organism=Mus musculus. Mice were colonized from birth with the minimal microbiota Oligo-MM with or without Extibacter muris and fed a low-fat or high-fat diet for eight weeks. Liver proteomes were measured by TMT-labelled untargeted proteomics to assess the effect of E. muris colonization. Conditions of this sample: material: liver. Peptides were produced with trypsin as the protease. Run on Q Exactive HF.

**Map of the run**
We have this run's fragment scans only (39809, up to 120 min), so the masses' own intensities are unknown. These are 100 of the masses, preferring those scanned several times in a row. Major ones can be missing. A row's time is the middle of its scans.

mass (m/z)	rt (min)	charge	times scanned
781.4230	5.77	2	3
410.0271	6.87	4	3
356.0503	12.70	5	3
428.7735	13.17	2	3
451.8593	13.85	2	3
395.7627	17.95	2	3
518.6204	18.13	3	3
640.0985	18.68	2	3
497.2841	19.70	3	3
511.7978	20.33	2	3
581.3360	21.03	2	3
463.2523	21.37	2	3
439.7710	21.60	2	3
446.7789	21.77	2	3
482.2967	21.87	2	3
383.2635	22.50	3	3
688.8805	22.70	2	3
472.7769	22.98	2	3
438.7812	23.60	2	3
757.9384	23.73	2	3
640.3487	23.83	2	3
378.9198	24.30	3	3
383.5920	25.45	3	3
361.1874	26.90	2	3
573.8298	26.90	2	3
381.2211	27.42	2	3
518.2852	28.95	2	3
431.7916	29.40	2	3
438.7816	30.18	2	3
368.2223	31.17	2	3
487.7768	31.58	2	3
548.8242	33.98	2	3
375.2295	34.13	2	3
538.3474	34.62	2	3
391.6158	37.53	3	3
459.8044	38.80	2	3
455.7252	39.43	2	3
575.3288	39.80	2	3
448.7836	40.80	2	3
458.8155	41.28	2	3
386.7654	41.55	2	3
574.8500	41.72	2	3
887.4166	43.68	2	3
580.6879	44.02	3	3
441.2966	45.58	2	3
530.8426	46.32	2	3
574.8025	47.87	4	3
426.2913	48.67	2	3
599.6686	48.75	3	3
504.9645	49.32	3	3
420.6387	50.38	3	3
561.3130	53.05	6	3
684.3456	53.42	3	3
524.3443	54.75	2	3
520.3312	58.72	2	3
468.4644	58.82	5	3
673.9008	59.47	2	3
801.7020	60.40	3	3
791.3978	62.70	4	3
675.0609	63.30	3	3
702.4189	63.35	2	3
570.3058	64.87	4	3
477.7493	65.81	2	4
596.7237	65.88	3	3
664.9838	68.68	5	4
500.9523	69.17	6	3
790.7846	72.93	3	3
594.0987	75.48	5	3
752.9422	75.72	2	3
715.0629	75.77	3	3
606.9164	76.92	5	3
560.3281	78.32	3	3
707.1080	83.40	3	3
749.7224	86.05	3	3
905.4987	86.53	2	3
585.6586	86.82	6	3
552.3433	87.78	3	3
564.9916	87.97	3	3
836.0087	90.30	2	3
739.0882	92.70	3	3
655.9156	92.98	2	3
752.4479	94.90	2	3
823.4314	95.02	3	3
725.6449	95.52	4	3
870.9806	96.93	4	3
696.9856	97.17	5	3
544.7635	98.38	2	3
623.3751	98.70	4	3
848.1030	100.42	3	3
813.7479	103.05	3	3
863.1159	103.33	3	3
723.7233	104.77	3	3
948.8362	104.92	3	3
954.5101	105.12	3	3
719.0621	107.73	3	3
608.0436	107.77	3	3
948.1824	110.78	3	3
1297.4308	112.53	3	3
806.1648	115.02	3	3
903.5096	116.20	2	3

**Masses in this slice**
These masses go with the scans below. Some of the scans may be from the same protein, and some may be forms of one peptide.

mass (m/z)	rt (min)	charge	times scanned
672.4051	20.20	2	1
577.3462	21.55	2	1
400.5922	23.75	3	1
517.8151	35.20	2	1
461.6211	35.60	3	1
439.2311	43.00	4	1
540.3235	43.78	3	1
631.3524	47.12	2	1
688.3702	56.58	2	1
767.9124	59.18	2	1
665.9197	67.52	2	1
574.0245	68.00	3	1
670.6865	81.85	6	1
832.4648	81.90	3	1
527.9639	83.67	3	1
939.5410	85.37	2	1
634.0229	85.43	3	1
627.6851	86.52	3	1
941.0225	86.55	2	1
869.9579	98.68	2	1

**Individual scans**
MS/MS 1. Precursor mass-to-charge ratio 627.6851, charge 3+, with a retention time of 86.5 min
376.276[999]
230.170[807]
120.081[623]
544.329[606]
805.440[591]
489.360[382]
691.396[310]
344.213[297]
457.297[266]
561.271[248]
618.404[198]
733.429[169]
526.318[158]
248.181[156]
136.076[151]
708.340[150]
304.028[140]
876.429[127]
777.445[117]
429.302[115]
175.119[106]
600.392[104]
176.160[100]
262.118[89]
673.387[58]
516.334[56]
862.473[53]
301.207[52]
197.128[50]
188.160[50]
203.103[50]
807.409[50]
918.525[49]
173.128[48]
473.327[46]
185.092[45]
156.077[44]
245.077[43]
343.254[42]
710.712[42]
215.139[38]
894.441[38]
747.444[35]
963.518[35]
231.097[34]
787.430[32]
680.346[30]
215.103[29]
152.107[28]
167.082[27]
Proposed peptide: (tmt)-NLSFNITEDELK(tmt) - 0.99
From: Nucleolin (Ncl, P09405)
Explained peaks: 376.276 = y1; 230.170 = cleaved tag; 120.081 = immonium F; 544.329 = b3; 805.440 = b5; 489.360 = y2; 691.396 = b4; 344.213 = b1; 457.297 = b2; 618.404 = y3; 733.429 = y4; 526.318 = b3-H2O; 777.445 = a5; 429.302 = a2; 600.392 = y3-H2O; 262.118 = internal-FN; 673.387 = b4-H2O; 516.334 = a3; 862.473 = y5; 197.128 = internal-IT-H2O; 203.103 = internal-TE-CO; 918.525 = b6; 245.077 = internal-ED; 215.139 = internal-IT; 963.518 = y6; 231.097 = internal-TE; 787.430 = b5-H2O

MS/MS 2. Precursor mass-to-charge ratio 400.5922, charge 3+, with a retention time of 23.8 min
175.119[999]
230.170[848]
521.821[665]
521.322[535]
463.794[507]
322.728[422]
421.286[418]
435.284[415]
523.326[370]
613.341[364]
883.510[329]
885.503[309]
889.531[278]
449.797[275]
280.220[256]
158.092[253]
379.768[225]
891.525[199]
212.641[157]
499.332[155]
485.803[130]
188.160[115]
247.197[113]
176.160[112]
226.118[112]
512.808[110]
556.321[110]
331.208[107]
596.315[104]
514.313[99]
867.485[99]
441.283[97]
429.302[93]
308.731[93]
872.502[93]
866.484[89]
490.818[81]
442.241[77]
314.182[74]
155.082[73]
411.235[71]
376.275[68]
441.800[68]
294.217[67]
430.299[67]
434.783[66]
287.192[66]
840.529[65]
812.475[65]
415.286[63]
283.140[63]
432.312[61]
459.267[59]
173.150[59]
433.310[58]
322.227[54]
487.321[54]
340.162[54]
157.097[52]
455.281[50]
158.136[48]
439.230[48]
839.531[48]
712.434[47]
Proposed peptide: (tmt)-K(tmt)GPQGVR - 0.99
From: Keratin, type I cytoskeletal 18 (Krt18, P05784) (or a close relative)
Explained peaks: 175.119 = y1; 230.170 = cleaved tag; 463.794 = b5++; 322.728 = b2++; 435.284 = b4++; 613.341 = y6; 158.092 = y1-NH3; 556.321 = y5; 331.208 = y3; 596.315 = y6-NH3; 442.241 = y4-NH3; 314.182 = y3-NH3; 294.217 = b1++; 283.140 = internal-GPQ; 459.267 = y4; 340.162 = internal-GPQG; 455.281 = b5-NH3++

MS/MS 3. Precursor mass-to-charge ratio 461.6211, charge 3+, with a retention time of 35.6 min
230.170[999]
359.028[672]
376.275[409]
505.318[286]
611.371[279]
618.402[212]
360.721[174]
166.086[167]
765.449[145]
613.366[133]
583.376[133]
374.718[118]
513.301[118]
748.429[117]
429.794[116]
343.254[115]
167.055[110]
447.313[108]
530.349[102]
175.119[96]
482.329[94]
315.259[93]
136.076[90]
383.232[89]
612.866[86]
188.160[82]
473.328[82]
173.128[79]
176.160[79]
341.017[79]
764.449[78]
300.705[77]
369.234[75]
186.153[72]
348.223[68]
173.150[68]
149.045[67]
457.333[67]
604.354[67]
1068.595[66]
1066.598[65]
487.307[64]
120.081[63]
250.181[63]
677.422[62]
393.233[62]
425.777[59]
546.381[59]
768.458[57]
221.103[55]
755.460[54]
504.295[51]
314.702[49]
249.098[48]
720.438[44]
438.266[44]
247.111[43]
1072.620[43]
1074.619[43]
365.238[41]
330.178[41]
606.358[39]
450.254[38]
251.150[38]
Proposed peptide: (tmt)-IREHLEK(tmt) - 0.99
From: Keratin, type I cytoskeletal 18 (Krt18, P05784) (or a close relative)
Explained peaks: 230.170 = cleaved tag; 376.275 = y1; 505.318 = y2; 611.371 = b3-NH3; 618.402 = y3; 765.449 = b4; 374.718 = b4-NH3++; 748.429 = b4-NH3; 343.254 = b1; 482.329 = b2-NH3; 315.259 = a1; 383.232 = b4++; 487.307 = y2-H2O; 250.181 = b2++; 755.460 = y4; 504.295 = b6++; 314.702 = b3++

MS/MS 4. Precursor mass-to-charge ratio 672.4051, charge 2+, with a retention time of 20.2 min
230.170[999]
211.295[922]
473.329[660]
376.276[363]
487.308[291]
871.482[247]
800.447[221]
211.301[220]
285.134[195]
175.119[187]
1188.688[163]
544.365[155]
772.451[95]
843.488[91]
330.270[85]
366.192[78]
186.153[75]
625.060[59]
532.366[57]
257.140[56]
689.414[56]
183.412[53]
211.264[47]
Proposed peptide: K(tmt)EANQAPK(tmt) - 0.60; (tmt)-KEANQAPK(tmt) - 0.20; none of these - 0.20
The fragments leave the site open.
From: Leucine-rich repeat-containing protein 59 (Lrrc59, Q922Q8), if the peptide is right
Explained peaks (top candidate): 230.170 = cleaved tag; 473.329 = y2; 376.276 = y1; 487.308 = b2; 871.482 = b6; 800.447 = b5; 544.365 = y3; 772.451 = a5; 843.488 = a6; 330.270 = a1

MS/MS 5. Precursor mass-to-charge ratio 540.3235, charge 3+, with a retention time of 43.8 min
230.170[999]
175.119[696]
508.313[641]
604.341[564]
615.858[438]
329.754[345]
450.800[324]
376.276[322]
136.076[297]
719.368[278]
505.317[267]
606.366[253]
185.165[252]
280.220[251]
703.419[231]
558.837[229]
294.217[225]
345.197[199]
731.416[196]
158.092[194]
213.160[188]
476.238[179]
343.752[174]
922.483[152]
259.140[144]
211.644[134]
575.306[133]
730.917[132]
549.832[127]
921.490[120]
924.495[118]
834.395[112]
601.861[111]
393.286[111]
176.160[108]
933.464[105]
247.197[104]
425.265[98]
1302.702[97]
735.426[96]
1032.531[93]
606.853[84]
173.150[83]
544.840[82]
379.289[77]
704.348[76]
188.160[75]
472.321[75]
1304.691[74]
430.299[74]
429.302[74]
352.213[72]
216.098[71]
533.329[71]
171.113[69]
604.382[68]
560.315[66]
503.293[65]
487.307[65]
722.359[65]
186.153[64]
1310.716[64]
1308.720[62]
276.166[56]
Proposed peptide: (tmt)-K(tmt)VVDDTNITR - 0.99
From: Keratin, type I cytoskeletal 18 (Krt18, P05784) (or a close relative)
Explained peaks: 230.170 = cleaved tag; 175.119 = y1; 508.313 = b5++; 604.341 = y5; 615.858 = b7++; 450.800 = b4++; 719.368 = y6; 558.837 = b6++; 294.217 = b1++; 158.092 = y1-NH3; 343.752 = b2++; 259.140 = y2-NH3; 549.832 = b6-H2O++; 834.395 = y7; 393.286 = b3++; 933.464 = y8; 1032.531 = y9; 606.853 = b7-H2O++; 216.098 = internal-TN; 503.293 = y4; 276.166 = y2

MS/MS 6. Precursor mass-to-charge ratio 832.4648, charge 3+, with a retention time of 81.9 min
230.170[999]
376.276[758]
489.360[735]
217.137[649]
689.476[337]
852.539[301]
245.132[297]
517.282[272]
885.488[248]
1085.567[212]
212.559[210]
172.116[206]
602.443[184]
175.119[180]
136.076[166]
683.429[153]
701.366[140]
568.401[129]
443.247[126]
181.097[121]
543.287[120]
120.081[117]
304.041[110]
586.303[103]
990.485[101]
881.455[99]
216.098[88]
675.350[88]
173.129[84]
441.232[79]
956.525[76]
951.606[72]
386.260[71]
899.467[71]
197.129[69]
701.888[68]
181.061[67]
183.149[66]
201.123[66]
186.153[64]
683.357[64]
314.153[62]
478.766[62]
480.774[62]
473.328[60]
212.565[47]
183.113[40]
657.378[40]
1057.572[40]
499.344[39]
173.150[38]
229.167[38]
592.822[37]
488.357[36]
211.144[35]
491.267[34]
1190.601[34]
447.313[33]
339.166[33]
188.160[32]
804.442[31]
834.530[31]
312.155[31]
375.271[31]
Proposed peptide: MLSQPLK(tmt)DSDAEVYSIIK(tmt) - 0.90
From: Serine hydroxymethyltransferase, cytosolic (Shmt1, P50431)
Explained peaks: 230.170 = cleaved tag; 376.276 = y1; 489.360 = y2; 217.137 = a2; 689.476 = y4; 852.539 = y5; 245.132 = b2; 885.488 = internal-PLK(tmt)DSD; 602.443 = y3; 136.076 = immonium Y; 683.429 = internal-PLK(tmt)D; 568.401 = internal-PLK(tmt); 675.350 = internal-K(tmt)DSD; 951.606 = y6; 314.153 = b3-H2O; 834.530 = y5-H2O

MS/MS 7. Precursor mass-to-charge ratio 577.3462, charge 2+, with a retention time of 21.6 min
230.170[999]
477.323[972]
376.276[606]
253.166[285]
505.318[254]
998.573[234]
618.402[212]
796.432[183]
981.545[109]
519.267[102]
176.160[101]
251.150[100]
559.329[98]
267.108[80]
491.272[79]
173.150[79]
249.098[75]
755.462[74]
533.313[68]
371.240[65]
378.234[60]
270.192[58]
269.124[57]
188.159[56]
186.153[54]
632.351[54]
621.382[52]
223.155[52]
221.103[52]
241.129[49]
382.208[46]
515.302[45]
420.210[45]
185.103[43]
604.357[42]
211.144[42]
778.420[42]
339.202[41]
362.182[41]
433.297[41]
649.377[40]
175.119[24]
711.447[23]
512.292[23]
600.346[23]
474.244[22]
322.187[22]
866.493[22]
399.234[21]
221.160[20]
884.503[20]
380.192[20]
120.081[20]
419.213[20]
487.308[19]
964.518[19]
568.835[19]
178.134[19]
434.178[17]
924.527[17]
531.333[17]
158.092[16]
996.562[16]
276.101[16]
Relative to scan 3, the neutral mass is about 229.16 Da lighter. Shared peaks include that scan's y1, y2, y3 and y4.
Proposed peptide: IREHLEK(tmt) - 0.98
From: Keratin, type I cytoskeletal 18 (Krt18, P05784) (or a close relative)
Explained peaks: 230.170 = cleaved tag; 376.276 = y1; 253.166 = b2-NH3; 505.318 = y2; 618.402 = y3; 519.267 = b4-NH3; 755.462 = y4; 371.240 = a3; 378.234 = y4++; 270.192 = b2; 632.351 = b5-NH3; 621.382 = a5; 382.208 = b3-NH3; 778.420 = b6; 362.182 = internal-EHL-H2O; 649.377 = b5; 512.292 = y6-NH3++; 866.493 = y5-H2O; 399.234 = b3; 884.503 = y5; 380.192 = internal-EHL; 487.308 = y2-H2O; 568.835 = prec-NH3++

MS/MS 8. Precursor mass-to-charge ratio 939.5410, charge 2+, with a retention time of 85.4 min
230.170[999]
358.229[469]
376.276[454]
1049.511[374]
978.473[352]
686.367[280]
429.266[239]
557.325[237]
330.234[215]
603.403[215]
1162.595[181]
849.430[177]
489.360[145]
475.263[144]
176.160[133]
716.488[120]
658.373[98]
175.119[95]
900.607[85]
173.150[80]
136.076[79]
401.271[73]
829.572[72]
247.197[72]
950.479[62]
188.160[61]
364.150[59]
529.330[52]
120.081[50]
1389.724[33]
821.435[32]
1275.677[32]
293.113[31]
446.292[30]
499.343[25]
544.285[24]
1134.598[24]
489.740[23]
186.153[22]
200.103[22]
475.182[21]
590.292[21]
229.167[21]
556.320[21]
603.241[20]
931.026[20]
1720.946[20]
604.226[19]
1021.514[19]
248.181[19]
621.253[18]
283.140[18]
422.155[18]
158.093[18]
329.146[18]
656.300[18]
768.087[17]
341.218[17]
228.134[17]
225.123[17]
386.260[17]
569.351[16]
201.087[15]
Proposed peptide: (tmt)-QAQEYEALLNIK(tmt) - 0.99
From: Keratin, type I cytoskeletal 18 (Krt18, P05784) (or a close relative)
Explained peaks: 230.170 = cleaved tag; 358.229 = b1; 376.276 = y1; 1049.511 = b7; 978.473 = b6; 686.367 = b4; 429.266 = b2; 557.325 = b3; 330.234 = a1; 603.403 = y3; 1162.595 = b8; 849.430 = b5; 489.360 = y2; 716.488 = y4; 658.373 = a4; 900.607 = y6; 136.076 = immonium Y; 401.271 = a2; 829.572 = y5; 950.479 = a6; 364.150 = internal-YEA; 529.330 = a3; 1389.724 = b10; 821.435 = a5; 1275.677 = b9; 293.113 = internal-EY; 1134.598 = a8; 200.103 = internal-AQ; 931.026 = prec-NH3++; 1021.514 = a7; 422.155 = internal-EYE; 329.146 = internal-AQE; 341.218 = internal-LLN; 228.134 = internal-LN; 201.087 = internal-EA

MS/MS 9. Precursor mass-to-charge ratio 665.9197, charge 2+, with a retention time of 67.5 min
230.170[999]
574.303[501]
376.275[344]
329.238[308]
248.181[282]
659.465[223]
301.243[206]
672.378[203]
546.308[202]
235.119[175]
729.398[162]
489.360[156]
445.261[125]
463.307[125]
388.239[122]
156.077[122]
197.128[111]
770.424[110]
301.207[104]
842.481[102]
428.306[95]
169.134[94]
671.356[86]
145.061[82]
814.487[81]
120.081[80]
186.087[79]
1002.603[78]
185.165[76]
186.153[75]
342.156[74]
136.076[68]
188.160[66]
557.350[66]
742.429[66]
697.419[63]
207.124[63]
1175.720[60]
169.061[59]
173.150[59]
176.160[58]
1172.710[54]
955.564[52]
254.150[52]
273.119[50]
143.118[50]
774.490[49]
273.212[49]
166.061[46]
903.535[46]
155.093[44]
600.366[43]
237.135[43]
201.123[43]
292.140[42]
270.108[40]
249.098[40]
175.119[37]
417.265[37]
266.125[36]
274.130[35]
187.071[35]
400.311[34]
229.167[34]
Proposed peptide: (tmt)-VVEDGILK(tmt) - 0.99
From: Catenin alpha-1 (Ctnna1, P26231)
Explained peaks: 230.170 = cleaved tag; 376.275 = y1; 329.238 = b1; 659.465 = y4; 301.243 = a1; 672.378 = b4; 729.398 = b5; 489.360 = y2; 842.481 = b6; 428.306 = b2; 814.487 = a6; 1002.603 = y7; 557.350 = b3; 955.564 = b7; 774.490 = y5; 903.535 = y6; 400.311 = a2

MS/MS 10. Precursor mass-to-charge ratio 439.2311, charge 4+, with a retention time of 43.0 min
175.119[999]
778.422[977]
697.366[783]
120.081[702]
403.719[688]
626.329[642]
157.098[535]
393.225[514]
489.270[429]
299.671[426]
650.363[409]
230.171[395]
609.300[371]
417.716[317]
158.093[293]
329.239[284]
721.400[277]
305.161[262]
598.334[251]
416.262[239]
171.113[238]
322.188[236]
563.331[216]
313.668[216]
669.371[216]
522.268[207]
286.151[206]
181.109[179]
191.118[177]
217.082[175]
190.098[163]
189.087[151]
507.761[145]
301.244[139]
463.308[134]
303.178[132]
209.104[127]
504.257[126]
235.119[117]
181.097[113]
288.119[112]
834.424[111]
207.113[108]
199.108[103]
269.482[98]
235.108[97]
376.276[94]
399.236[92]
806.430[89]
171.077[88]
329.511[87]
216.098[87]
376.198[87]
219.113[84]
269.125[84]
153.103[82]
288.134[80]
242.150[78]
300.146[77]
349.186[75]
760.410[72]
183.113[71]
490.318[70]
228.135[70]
Proposed peptide: (tmt)-VC(cam)HAHPTLSEAFR - 0.99
From: Dihydrolipoyl dehydrogenase, mitochondrial (Dld, O08749)
Explained peaks: 175.119 = y1; 697.366 = b4; 120.081 = immonium F; 626.329 = b3; 393.225 = y3; 489.270 = b2; 230.171 = cleaved tag; 609.300 = y5; 417.716 = b5++; 158.093 = y1-NH3; 329.239 = b1; 305.161 = y2-NH3; 598.334 = a3; 171.113 = internal-PT-CO; 322.188 = y2; 313.668 = b3++; 669.371 = a4; 522.268 = y4; 181.109 = internal-HA-CO; 191.118 = internal-AF-CO; 217.082 = internal-SE; 189.087 = internal-SE-CO; 507.761 = b7-H2O++; 301.244 = a1; 209.104 = internal-HA; 504.257 = y4-H2O; 235.119 = internal-HP; 181.097 = internal-PT-H2O; 288.119 = internal-SEA; 834.424 = b5; 199.108 = internal-PT; 806.430 = a5; 376.198 = y3-NH3; 219.113 = internal-AF; 349.186 = b4++

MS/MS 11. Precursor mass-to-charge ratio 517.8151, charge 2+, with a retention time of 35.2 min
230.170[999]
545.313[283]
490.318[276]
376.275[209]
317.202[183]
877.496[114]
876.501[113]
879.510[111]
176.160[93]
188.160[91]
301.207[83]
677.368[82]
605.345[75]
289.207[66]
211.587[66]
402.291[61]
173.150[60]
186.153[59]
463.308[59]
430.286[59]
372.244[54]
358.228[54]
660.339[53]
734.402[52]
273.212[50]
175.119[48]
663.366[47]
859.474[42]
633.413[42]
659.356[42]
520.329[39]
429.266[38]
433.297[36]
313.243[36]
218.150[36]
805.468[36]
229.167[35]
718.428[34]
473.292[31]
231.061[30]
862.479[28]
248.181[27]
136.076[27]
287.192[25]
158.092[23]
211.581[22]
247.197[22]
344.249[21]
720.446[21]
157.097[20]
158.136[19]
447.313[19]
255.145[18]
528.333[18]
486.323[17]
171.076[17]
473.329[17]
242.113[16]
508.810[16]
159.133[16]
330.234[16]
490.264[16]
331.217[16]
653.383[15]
Proposed peptide: no reliable match

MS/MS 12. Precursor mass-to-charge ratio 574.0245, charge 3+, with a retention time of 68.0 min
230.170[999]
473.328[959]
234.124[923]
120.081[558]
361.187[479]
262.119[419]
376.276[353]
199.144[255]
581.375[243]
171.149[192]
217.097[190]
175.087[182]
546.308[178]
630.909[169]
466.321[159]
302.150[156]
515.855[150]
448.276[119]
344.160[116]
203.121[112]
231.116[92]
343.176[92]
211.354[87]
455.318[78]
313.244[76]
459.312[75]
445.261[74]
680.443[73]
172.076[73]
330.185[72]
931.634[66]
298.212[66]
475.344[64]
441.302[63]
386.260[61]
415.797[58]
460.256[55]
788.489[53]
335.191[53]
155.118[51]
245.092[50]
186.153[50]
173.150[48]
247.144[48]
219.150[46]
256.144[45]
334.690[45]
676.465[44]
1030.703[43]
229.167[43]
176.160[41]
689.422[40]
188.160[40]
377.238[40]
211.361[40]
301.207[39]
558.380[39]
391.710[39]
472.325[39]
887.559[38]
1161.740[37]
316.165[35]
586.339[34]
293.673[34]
Proposed peptide: NFVVVMVTK(tmt)PK(tmt) - 0.99
From: UV excision repair protein RAD23 homolog B (Rad23b, P54728)
Explained peaks: 230.170 = cleaved tag; 473.328 = y2; 234.124 = a2; 120.081 = immonium F; 361.187 = b3; 262.119 = b2; 376.276 = y1; 199.144 = internal-VV; 581.375 = y6++; 171.149 = internal-VV-CO; 630.909 = y7++; 466.321 = y4++; 515.855 = y5++; 344.160 = b3-NH3; 203.121 = internal-VM-CO; 231.116 = internal-VM; 343.176 = b3-H2O; 455.318 = y2-H2O; 459.312 = internal-TK(tmt); 680.443 = y8++; 330.185 = internal-VVM; 931.634 = y4; 298.212 = internal-VVV; 441.302 = internal-TK(tmt)-H2O; 415.797 = y3++; 460.256 = b4; 245.092 = b2-NH3; 247.144 = internal-FV; 219.150 = internal-FV-CO; 1030.703 = y5; 689.422 = internal-MVTK(tmt); 558.380 = internal-VTK(tmt); 1161.740 = y6

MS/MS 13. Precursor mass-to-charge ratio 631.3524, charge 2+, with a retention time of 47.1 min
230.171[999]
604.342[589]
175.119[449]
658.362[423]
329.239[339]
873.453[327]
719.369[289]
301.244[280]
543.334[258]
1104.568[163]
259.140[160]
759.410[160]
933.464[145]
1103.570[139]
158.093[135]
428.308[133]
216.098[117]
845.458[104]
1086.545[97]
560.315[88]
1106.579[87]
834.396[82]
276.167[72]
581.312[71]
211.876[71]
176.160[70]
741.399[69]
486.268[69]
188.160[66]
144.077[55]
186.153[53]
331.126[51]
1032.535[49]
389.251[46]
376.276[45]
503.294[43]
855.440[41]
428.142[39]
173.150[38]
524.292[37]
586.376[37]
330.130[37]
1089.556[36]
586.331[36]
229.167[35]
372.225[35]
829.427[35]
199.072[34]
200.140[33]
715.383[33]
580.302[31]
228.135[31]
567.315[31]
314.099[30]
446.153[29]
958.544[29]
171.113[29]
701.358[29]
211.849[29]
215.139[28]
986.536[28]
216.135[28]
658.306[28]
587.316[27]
Against scan 5, this peptide measures about 357.26 Da lighter. Recurring here: that scan's y1, y2, y4, y5, y6, y7 and y8.
Proposed peptide: (tmt)-VVDDTNITR - 0.99
From: Keratin, type I cytoskeletal 18 (Krt18, P05784) (or a close relative)
Explained peaks: 230.171 = cleaved tag; 604.342 = y5; 175.119 = y1; 658.362 = b4; 329.239 = b1; 873.453 = b6; 719.369 = y6; 301.244 = a1; 543.334 = b3; 259.140 = y2-NH3; 759.410 = b5; 933.464 = y8; 158.093 = y1-NH3; 428.308 = b2; 216.098 = internal-TN; 845.458 = a6; 834.396 = y7; 276.167 = y2; 741.399 = b5-H2O; 486.268 = y4-NH3; 331.126 = internal-DTN; 389.251 = y3; 503.294 = y4; 855.440 = b6-H2O; 330.130 = internal-VDD; 586.331 = y5-H2O; 372.225 = y3-NH3; 200.140 = internal-NI-CO; 228.135 = internal-NI; 446.153 = internal-DDTN; 958.544 = a7; 701.358 = y6-H2O; 215.139 = internal-IT; 986.536 = b7; 587.316 = y5-NH3

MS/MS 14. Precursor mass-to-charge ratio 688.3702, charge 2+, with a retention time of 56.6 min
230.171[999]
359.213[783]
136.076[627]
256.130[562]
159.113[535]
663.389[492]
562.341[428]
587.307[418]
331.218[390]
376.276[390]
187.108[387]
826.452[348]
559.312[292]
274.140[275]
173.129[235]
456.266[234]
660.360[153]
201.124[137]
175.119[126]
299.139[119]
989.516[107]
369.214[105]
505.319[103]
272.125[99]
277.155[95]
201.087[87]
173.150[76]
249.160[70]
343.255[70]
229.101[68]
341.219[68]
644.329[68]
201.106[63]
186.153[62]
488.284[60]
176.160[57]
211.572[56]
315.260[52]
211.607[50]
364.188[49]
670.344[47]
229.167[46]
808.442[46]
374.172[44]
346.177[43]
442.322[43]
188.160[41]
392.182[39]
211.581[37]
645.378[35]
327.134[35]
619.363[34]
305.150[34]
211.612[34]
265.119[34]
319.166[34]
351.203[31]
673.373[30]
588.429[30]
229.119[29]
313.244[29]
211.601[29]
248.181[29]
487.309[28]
Proposed peptide: SVSLYYTGEK(tmt) - 0.99
From: Nucleolin (Ncl, P09405)
Explained peaks: 230.171 = cleaved tag; 136.076 = immonium Y; 256.130 = b3-H2O; 159.113 = a2; 663.389 = y4; 562.341 = y3; 376.276 = y1; 187.108 = b2; 826.452 = y5; 274.140 = b3; 173.129 = internal-SL-CO; 201.124 = internal-SL; 299.139 = internal-YY-CO; 989.516 = y6; 369.214 = b4-H2O; 505.319 = y2; 277.155 = internal-LY; 249.160 = internal-LY-CO; 364.188 = internal-SLY; 808.442 = y5-H2O; 346.177 = internal-SLY-H2O; 645.378 = y4-H2O; 327.134 = internal-YY; 265.119 = internal-YT; 487.309 = y2-H2O

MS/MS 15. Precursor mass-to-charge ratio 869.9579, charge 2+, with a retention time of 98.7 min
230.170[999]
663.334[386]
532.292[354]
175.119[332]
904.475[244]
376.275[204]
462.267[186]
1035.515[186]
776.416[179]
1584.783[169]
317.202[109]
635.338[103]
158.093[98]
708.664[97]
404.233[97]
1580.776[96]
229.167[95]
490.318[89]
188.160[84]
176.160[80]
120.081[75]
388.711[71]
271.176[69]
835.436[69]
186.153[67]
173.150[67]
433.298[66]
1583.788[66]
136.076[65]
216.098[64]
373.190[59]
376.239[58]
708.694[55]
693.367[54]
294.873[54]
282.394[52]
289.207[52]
Proposed peptide: (tmt)-SSQMLQMLESSLR - 0.99
From: Glycine N-acyltransferase-like protein (Gm4952, Q5FW57)
Explained peaks: 230.170 = cleaved tag; 663.334 = b4; 532.292 = b3; 175.119 = y1; 904.475 = b6; 462.267 = y4; 1035.515 = b7; 776.416 = b5; 317.202 = b1; 635.338 = a4; 158.093 = y1-NH3; 404.233 = b2; 271.176 = y2-NH3; 835.436 = y7; 216.098 = internal-SQ; 373.190 = internal-QML; 376.239 = a2; 289.207 = a1

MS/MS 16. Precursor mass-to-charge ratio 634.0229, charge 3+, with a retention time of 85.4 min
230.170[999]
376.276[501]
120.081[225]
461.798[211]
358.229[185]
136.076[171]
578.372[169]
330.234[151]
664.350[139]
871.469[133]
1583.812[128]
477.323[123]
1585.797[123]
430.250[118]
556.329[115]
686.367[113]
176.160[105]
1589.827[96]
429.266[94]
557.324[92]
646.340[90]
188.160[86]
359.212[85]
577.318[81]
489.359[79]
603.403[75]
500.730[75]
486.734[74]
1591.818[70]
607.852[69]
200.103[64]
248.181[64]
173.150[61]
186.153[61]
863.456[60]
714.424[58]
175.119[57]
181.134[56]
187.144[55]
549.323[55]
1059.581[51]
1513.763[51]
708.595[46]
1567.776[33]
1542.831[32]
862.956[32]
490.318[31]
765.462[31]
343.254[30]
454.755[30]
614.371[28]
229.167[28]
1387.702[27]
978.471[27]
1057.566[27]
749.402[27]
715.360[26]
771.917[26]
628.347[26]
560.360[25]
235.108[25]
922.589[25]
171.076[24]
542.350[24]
Proposed peptide: no confident match

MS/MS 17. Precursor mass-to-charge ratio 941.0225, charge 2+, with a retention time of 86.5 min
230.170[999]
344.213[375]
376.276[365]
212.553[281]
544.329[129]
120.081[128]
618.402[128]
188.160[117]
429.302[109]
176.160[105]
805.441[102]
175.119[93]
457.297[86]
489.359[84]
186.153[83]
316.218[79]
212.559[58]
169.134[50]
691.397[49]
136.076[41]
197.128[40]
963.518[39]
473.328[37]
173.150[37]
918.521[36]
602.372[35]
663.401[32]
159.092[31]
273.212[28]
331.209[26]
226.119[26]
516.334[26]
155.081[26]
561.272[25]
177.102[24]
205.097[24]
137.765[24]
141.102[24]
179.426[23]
The same neutral mass as scan 1, at another charge and at about the same time. Recurring here: scan 1's b3, b4, b5, b6, y1, y2, y3 and y6.
Proposed peptide: (tmt)-NLSFNITEDELK(tmt) - 0.99
From: Nucleolin (Ncl, P09405)
Explained peaks: 230.170 = cleaved tag; 344.213 = b1; 376.276 = y1; 544.329 = b3; 120.081 = immonium F; 618.402 = y3; 429.302 = a2; 805.441 = b5; 457.297 = b2; 489.359 = y2; 316.218 = a1; 691.397 = b4; 963.518 = y6; 918.521 = b6; 663.401 = a4; 516.334 = a3

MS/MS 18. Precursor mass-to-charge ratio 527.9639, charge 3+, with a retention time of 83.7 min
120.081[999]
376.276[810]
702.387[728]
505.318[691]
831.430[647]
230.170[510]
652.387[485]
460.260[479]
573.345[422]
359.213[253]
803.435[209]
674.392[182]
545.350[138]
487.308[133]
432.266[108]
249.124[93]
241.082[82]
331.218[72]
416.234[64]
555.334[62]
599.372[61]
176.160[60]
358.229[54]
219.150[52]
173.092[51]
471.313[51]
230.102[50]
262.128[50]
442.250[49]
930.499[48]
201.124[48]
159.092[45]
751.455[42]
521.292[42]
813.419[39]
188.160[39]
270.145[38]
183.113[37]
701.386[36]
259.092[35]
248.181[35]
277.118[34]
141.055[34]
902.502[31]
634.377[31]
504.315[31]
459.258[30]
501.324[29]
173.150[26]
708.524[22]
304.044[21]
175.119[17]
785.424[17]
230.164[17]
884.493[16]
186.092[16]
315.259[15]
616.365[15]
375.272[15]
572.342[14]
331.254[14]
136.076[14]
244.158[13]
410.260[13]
Proposed peptide: (tmt)-ETLEEVFEK(tmt) - 0.99
From: Nucleolin (Ncl, P09405)
Explained peaks: 120.081 = immonium F; 376.276 = y1; 702.387 = b4; 505.318 = y2; 831.430 = b5; 230.170 = cleaved tag; 652.387 = y3; 460.260 = b2; 573.345 = b3; 359.213 = b1; 803.435 = a5; 674.392 = a4; 545.350 = a3; 487.308 = y2-H2O; 432.266 = a2; 249.124 = internal-FE-CO; 241.082 = internal-EE-H2O; 331.218 = a1; 555.334 = b3-H2O; 442.250 = b2-H2O; 930.499 = b6; 751.455 = y4; 813.419 = b5-H2O; 259.092 = internal-EE; 277.118 = internal-FE; 902.502 = a6; 634.377 = y3-H2O; 244.158 = y2-H2O++

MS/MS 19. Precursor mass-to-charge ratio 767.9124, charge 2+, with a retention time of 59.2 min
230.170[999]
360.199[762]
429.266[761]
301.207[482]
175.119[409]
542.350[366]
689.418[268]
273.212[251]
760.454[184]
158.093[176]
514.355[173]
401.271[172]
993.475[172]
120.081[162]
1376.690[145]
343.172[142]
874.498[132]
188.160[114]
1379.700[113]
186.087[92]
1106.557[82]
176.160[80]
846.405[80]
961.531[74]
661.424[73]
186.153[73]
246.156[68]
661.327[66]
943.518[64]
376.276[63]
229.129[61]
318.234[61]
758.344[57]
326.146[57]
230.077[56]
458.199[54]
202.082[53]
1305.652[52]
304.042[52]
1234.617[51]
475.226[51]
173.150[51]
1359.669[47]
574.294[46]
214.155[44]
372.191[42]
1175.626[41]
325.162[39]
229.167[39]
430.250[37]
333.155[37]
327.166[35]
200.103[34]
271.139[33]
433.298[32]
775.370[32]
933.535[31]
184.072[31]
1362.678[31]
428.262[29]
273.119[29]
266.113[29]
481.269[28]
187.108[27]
Proposed peptide: (tmt)-AQIFANSVDNAR - 0.99
From: Keratin, type I cytoskeletal 18 (Krt18, P05784) (or a close relative)
Explained peaks: 230.170 = cleaved tag; 360.199 = y3; 429.266 = b2; 301.207 = b1; 175.119 = y1; 542.350 = b3; 689.418 = b4; 273.212 = a1; 760.454 = b5; 158.093 = y1-NH3; 514.355 = a3; 401.271 = a2; 993.475 = y9; 120.081 = immonium F; 343.172 = y3-NH3; 874.498 = b6; 186.087 = internal-AN; 1106.557 = y10; 846.405 = y8; 961.531 = b7; 661.424 = a4; 246.156 = y2; 661.327 = y6; 943.518 = b7-H2O; 229.129 = y2-NH3; 758.344 = y7-NH3; 230.077 = internal-DN; 458.199 = y4-NH3; 202.082 = internal-NS; 1234.617 = y11; 475.226 = y4; 574.294 = y5; 1175.626 = b9; 333.155 = internal-FAN; 775.370 = y7; 933.535 = a7; 184.072 = internal-NS-H2O; 273.119 = internal-ANS; 187.108 = internal-SV

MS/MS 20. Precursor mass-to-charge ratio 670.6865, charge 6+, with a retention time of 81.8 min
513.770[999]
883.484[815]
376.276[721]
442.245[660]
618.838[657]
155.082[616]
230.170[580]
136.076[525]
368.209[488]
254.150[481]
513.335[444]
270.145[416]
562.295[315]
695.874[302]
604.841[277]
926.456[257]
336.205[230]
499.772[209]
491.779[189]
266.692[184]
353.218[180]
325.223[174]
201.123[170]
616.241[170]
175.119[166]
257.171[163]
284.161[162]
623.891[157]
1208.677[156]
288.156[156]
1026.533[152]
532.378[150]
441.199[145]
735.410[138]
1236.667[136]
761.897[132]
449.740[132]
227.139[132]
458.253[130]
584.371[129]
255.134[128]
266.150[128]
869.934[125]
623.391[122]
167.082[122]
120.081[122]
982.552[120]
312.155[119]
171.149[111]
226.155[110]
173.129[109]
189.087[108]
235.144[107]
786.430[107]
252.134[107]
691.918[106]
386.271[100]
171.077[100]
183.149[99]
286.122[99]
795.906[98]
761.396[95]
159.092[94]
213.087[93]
Proposed peptide: (tmt)-RPHDYQPLPGMSENPSVYVPGVVSTVVPDSAHK(tmt) picked at isotope +1 - 0.95
From: Splicing factor U2AF 65 kDa subunit (U2af2, P26369)
Explained peaks: 513.770 = b6++; 883.484 = y6; 376.276 = y1; 442.245 = y6++; 618.838 = b8++; 155.082 = internal-PG; 230.170 = cleaved tag; 136.076 = immonium Y; 368.209 = b4++; 254.150 = internal-VPG; 513.335 = y2; 270.145 = internal-VST-H2O; 562.295 = b7++; 695.874 = b10++; 926.456 = b14++; 336.205 = y4++; 491.779 = y7++; 353.218 = internal-VPGV; 201.123 = internal-TV; 616.241 = internal-PGMSEN; 257.171 = y2++; 284.161 = internal-PSV; 1208.677 = a8; 288.156 = internal-VST; 1026.533 = b6; 735.410 = b4; 1236.667 = b8; 761.897 = b11++ isotope; 449.740 = b5++; 584.371 = y3; 266.150 = internal-PSV-H2O; 982.552 = y7; 312.155 = internal-VPD; 173.129 = internal-TV-CO; 189.087 = internal-ST; 786.430 = y5; 386.271 = b1; 171.077 = internal-ST-H2O; 286.122 = internal-PGM; 795.906 = b12-H2O++; 761.396 = b11++; 213.087 = internal-PD

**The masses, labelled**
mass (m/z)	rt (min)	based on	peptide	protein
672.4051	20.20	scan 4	K(tmt)EANQAPK(tmt) (uncertain)	Lrrc59, if the peptide is right
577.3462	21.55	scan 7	IREHLEK(tmt)	Krt18 (or a close relative)
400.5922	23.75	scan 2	(tmt)-K(tmt)GPQGVR	Krt18 (or a close relative)
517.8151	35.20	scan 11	unlabelled	-
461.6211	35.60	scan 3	(tmt)-IREHLEK(tmt)	Krt18 (or a close relative)
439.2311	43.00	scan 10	(tmt)-VC(cam)HAHPTLSEAFR	Dld
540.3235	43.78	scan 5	(tmt)-K(tmt)VVDDTNITR	Krt18 (or a close relative)
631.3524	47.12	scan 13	(tmt)-VVDDTNITR	Krt18 (or a close relative)
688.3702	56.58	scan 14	SVSLYYTGEK(tmt)	Ncl
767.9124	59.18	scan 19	(tmt)-AQIFANSVDNAR	Krt18 (or a close relative)
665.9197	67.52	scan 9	(tmt)-VVEDGILK(tmt)	Ctnna1
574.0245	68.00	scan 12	NFVVVMVTK(tmt)PK(tmt)	Rad23b
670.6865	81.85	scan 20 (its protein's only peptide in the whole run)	(tmt)-RPHDYQPLPGMSENPSVYVPGVVSTVVPDSAHK(tmt) picked at isotope +1	U2af2 (rests on one peptide)
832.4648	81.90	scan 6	MLSQPLK(tmt)DSDAEVYSIIK(tmt)	Shmt1
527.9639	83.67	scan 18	(tmt)-ETLEEVFEK(tmt)	Ncl
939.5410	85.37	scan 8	(tmt)-QAQEYEALLNIK(tmt)	Krt18 (or a close relative)
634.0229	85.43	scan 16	unlabelled	-
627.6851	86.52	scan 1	(tmt)-NLSFNITEDELK(tmt)	Ncl
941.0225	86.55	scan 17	(tmt)-NLSFNITEDELK(tmt)	Ncl
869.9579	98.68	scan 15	(tmt)-SSQMLQMLESSLR	Gm4952

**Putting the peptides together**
- Scans 1, 14, 17 and 18: 3 peptides of Nucleolin (Ncl, P09405). These scans cover residues 401-412, 460-469 and 501-509 of its 707 residues.
- Scans 2, 3, 5, 7, 8, 13 and 19: 6 peptides of Keratin, type I cytoskeletal 18 (Krt18, P05784). These scans cover residues 104-117, 131-142, 180-189 and 352-363 of its 423 residues. 1 of the peptides could also come from a close relative.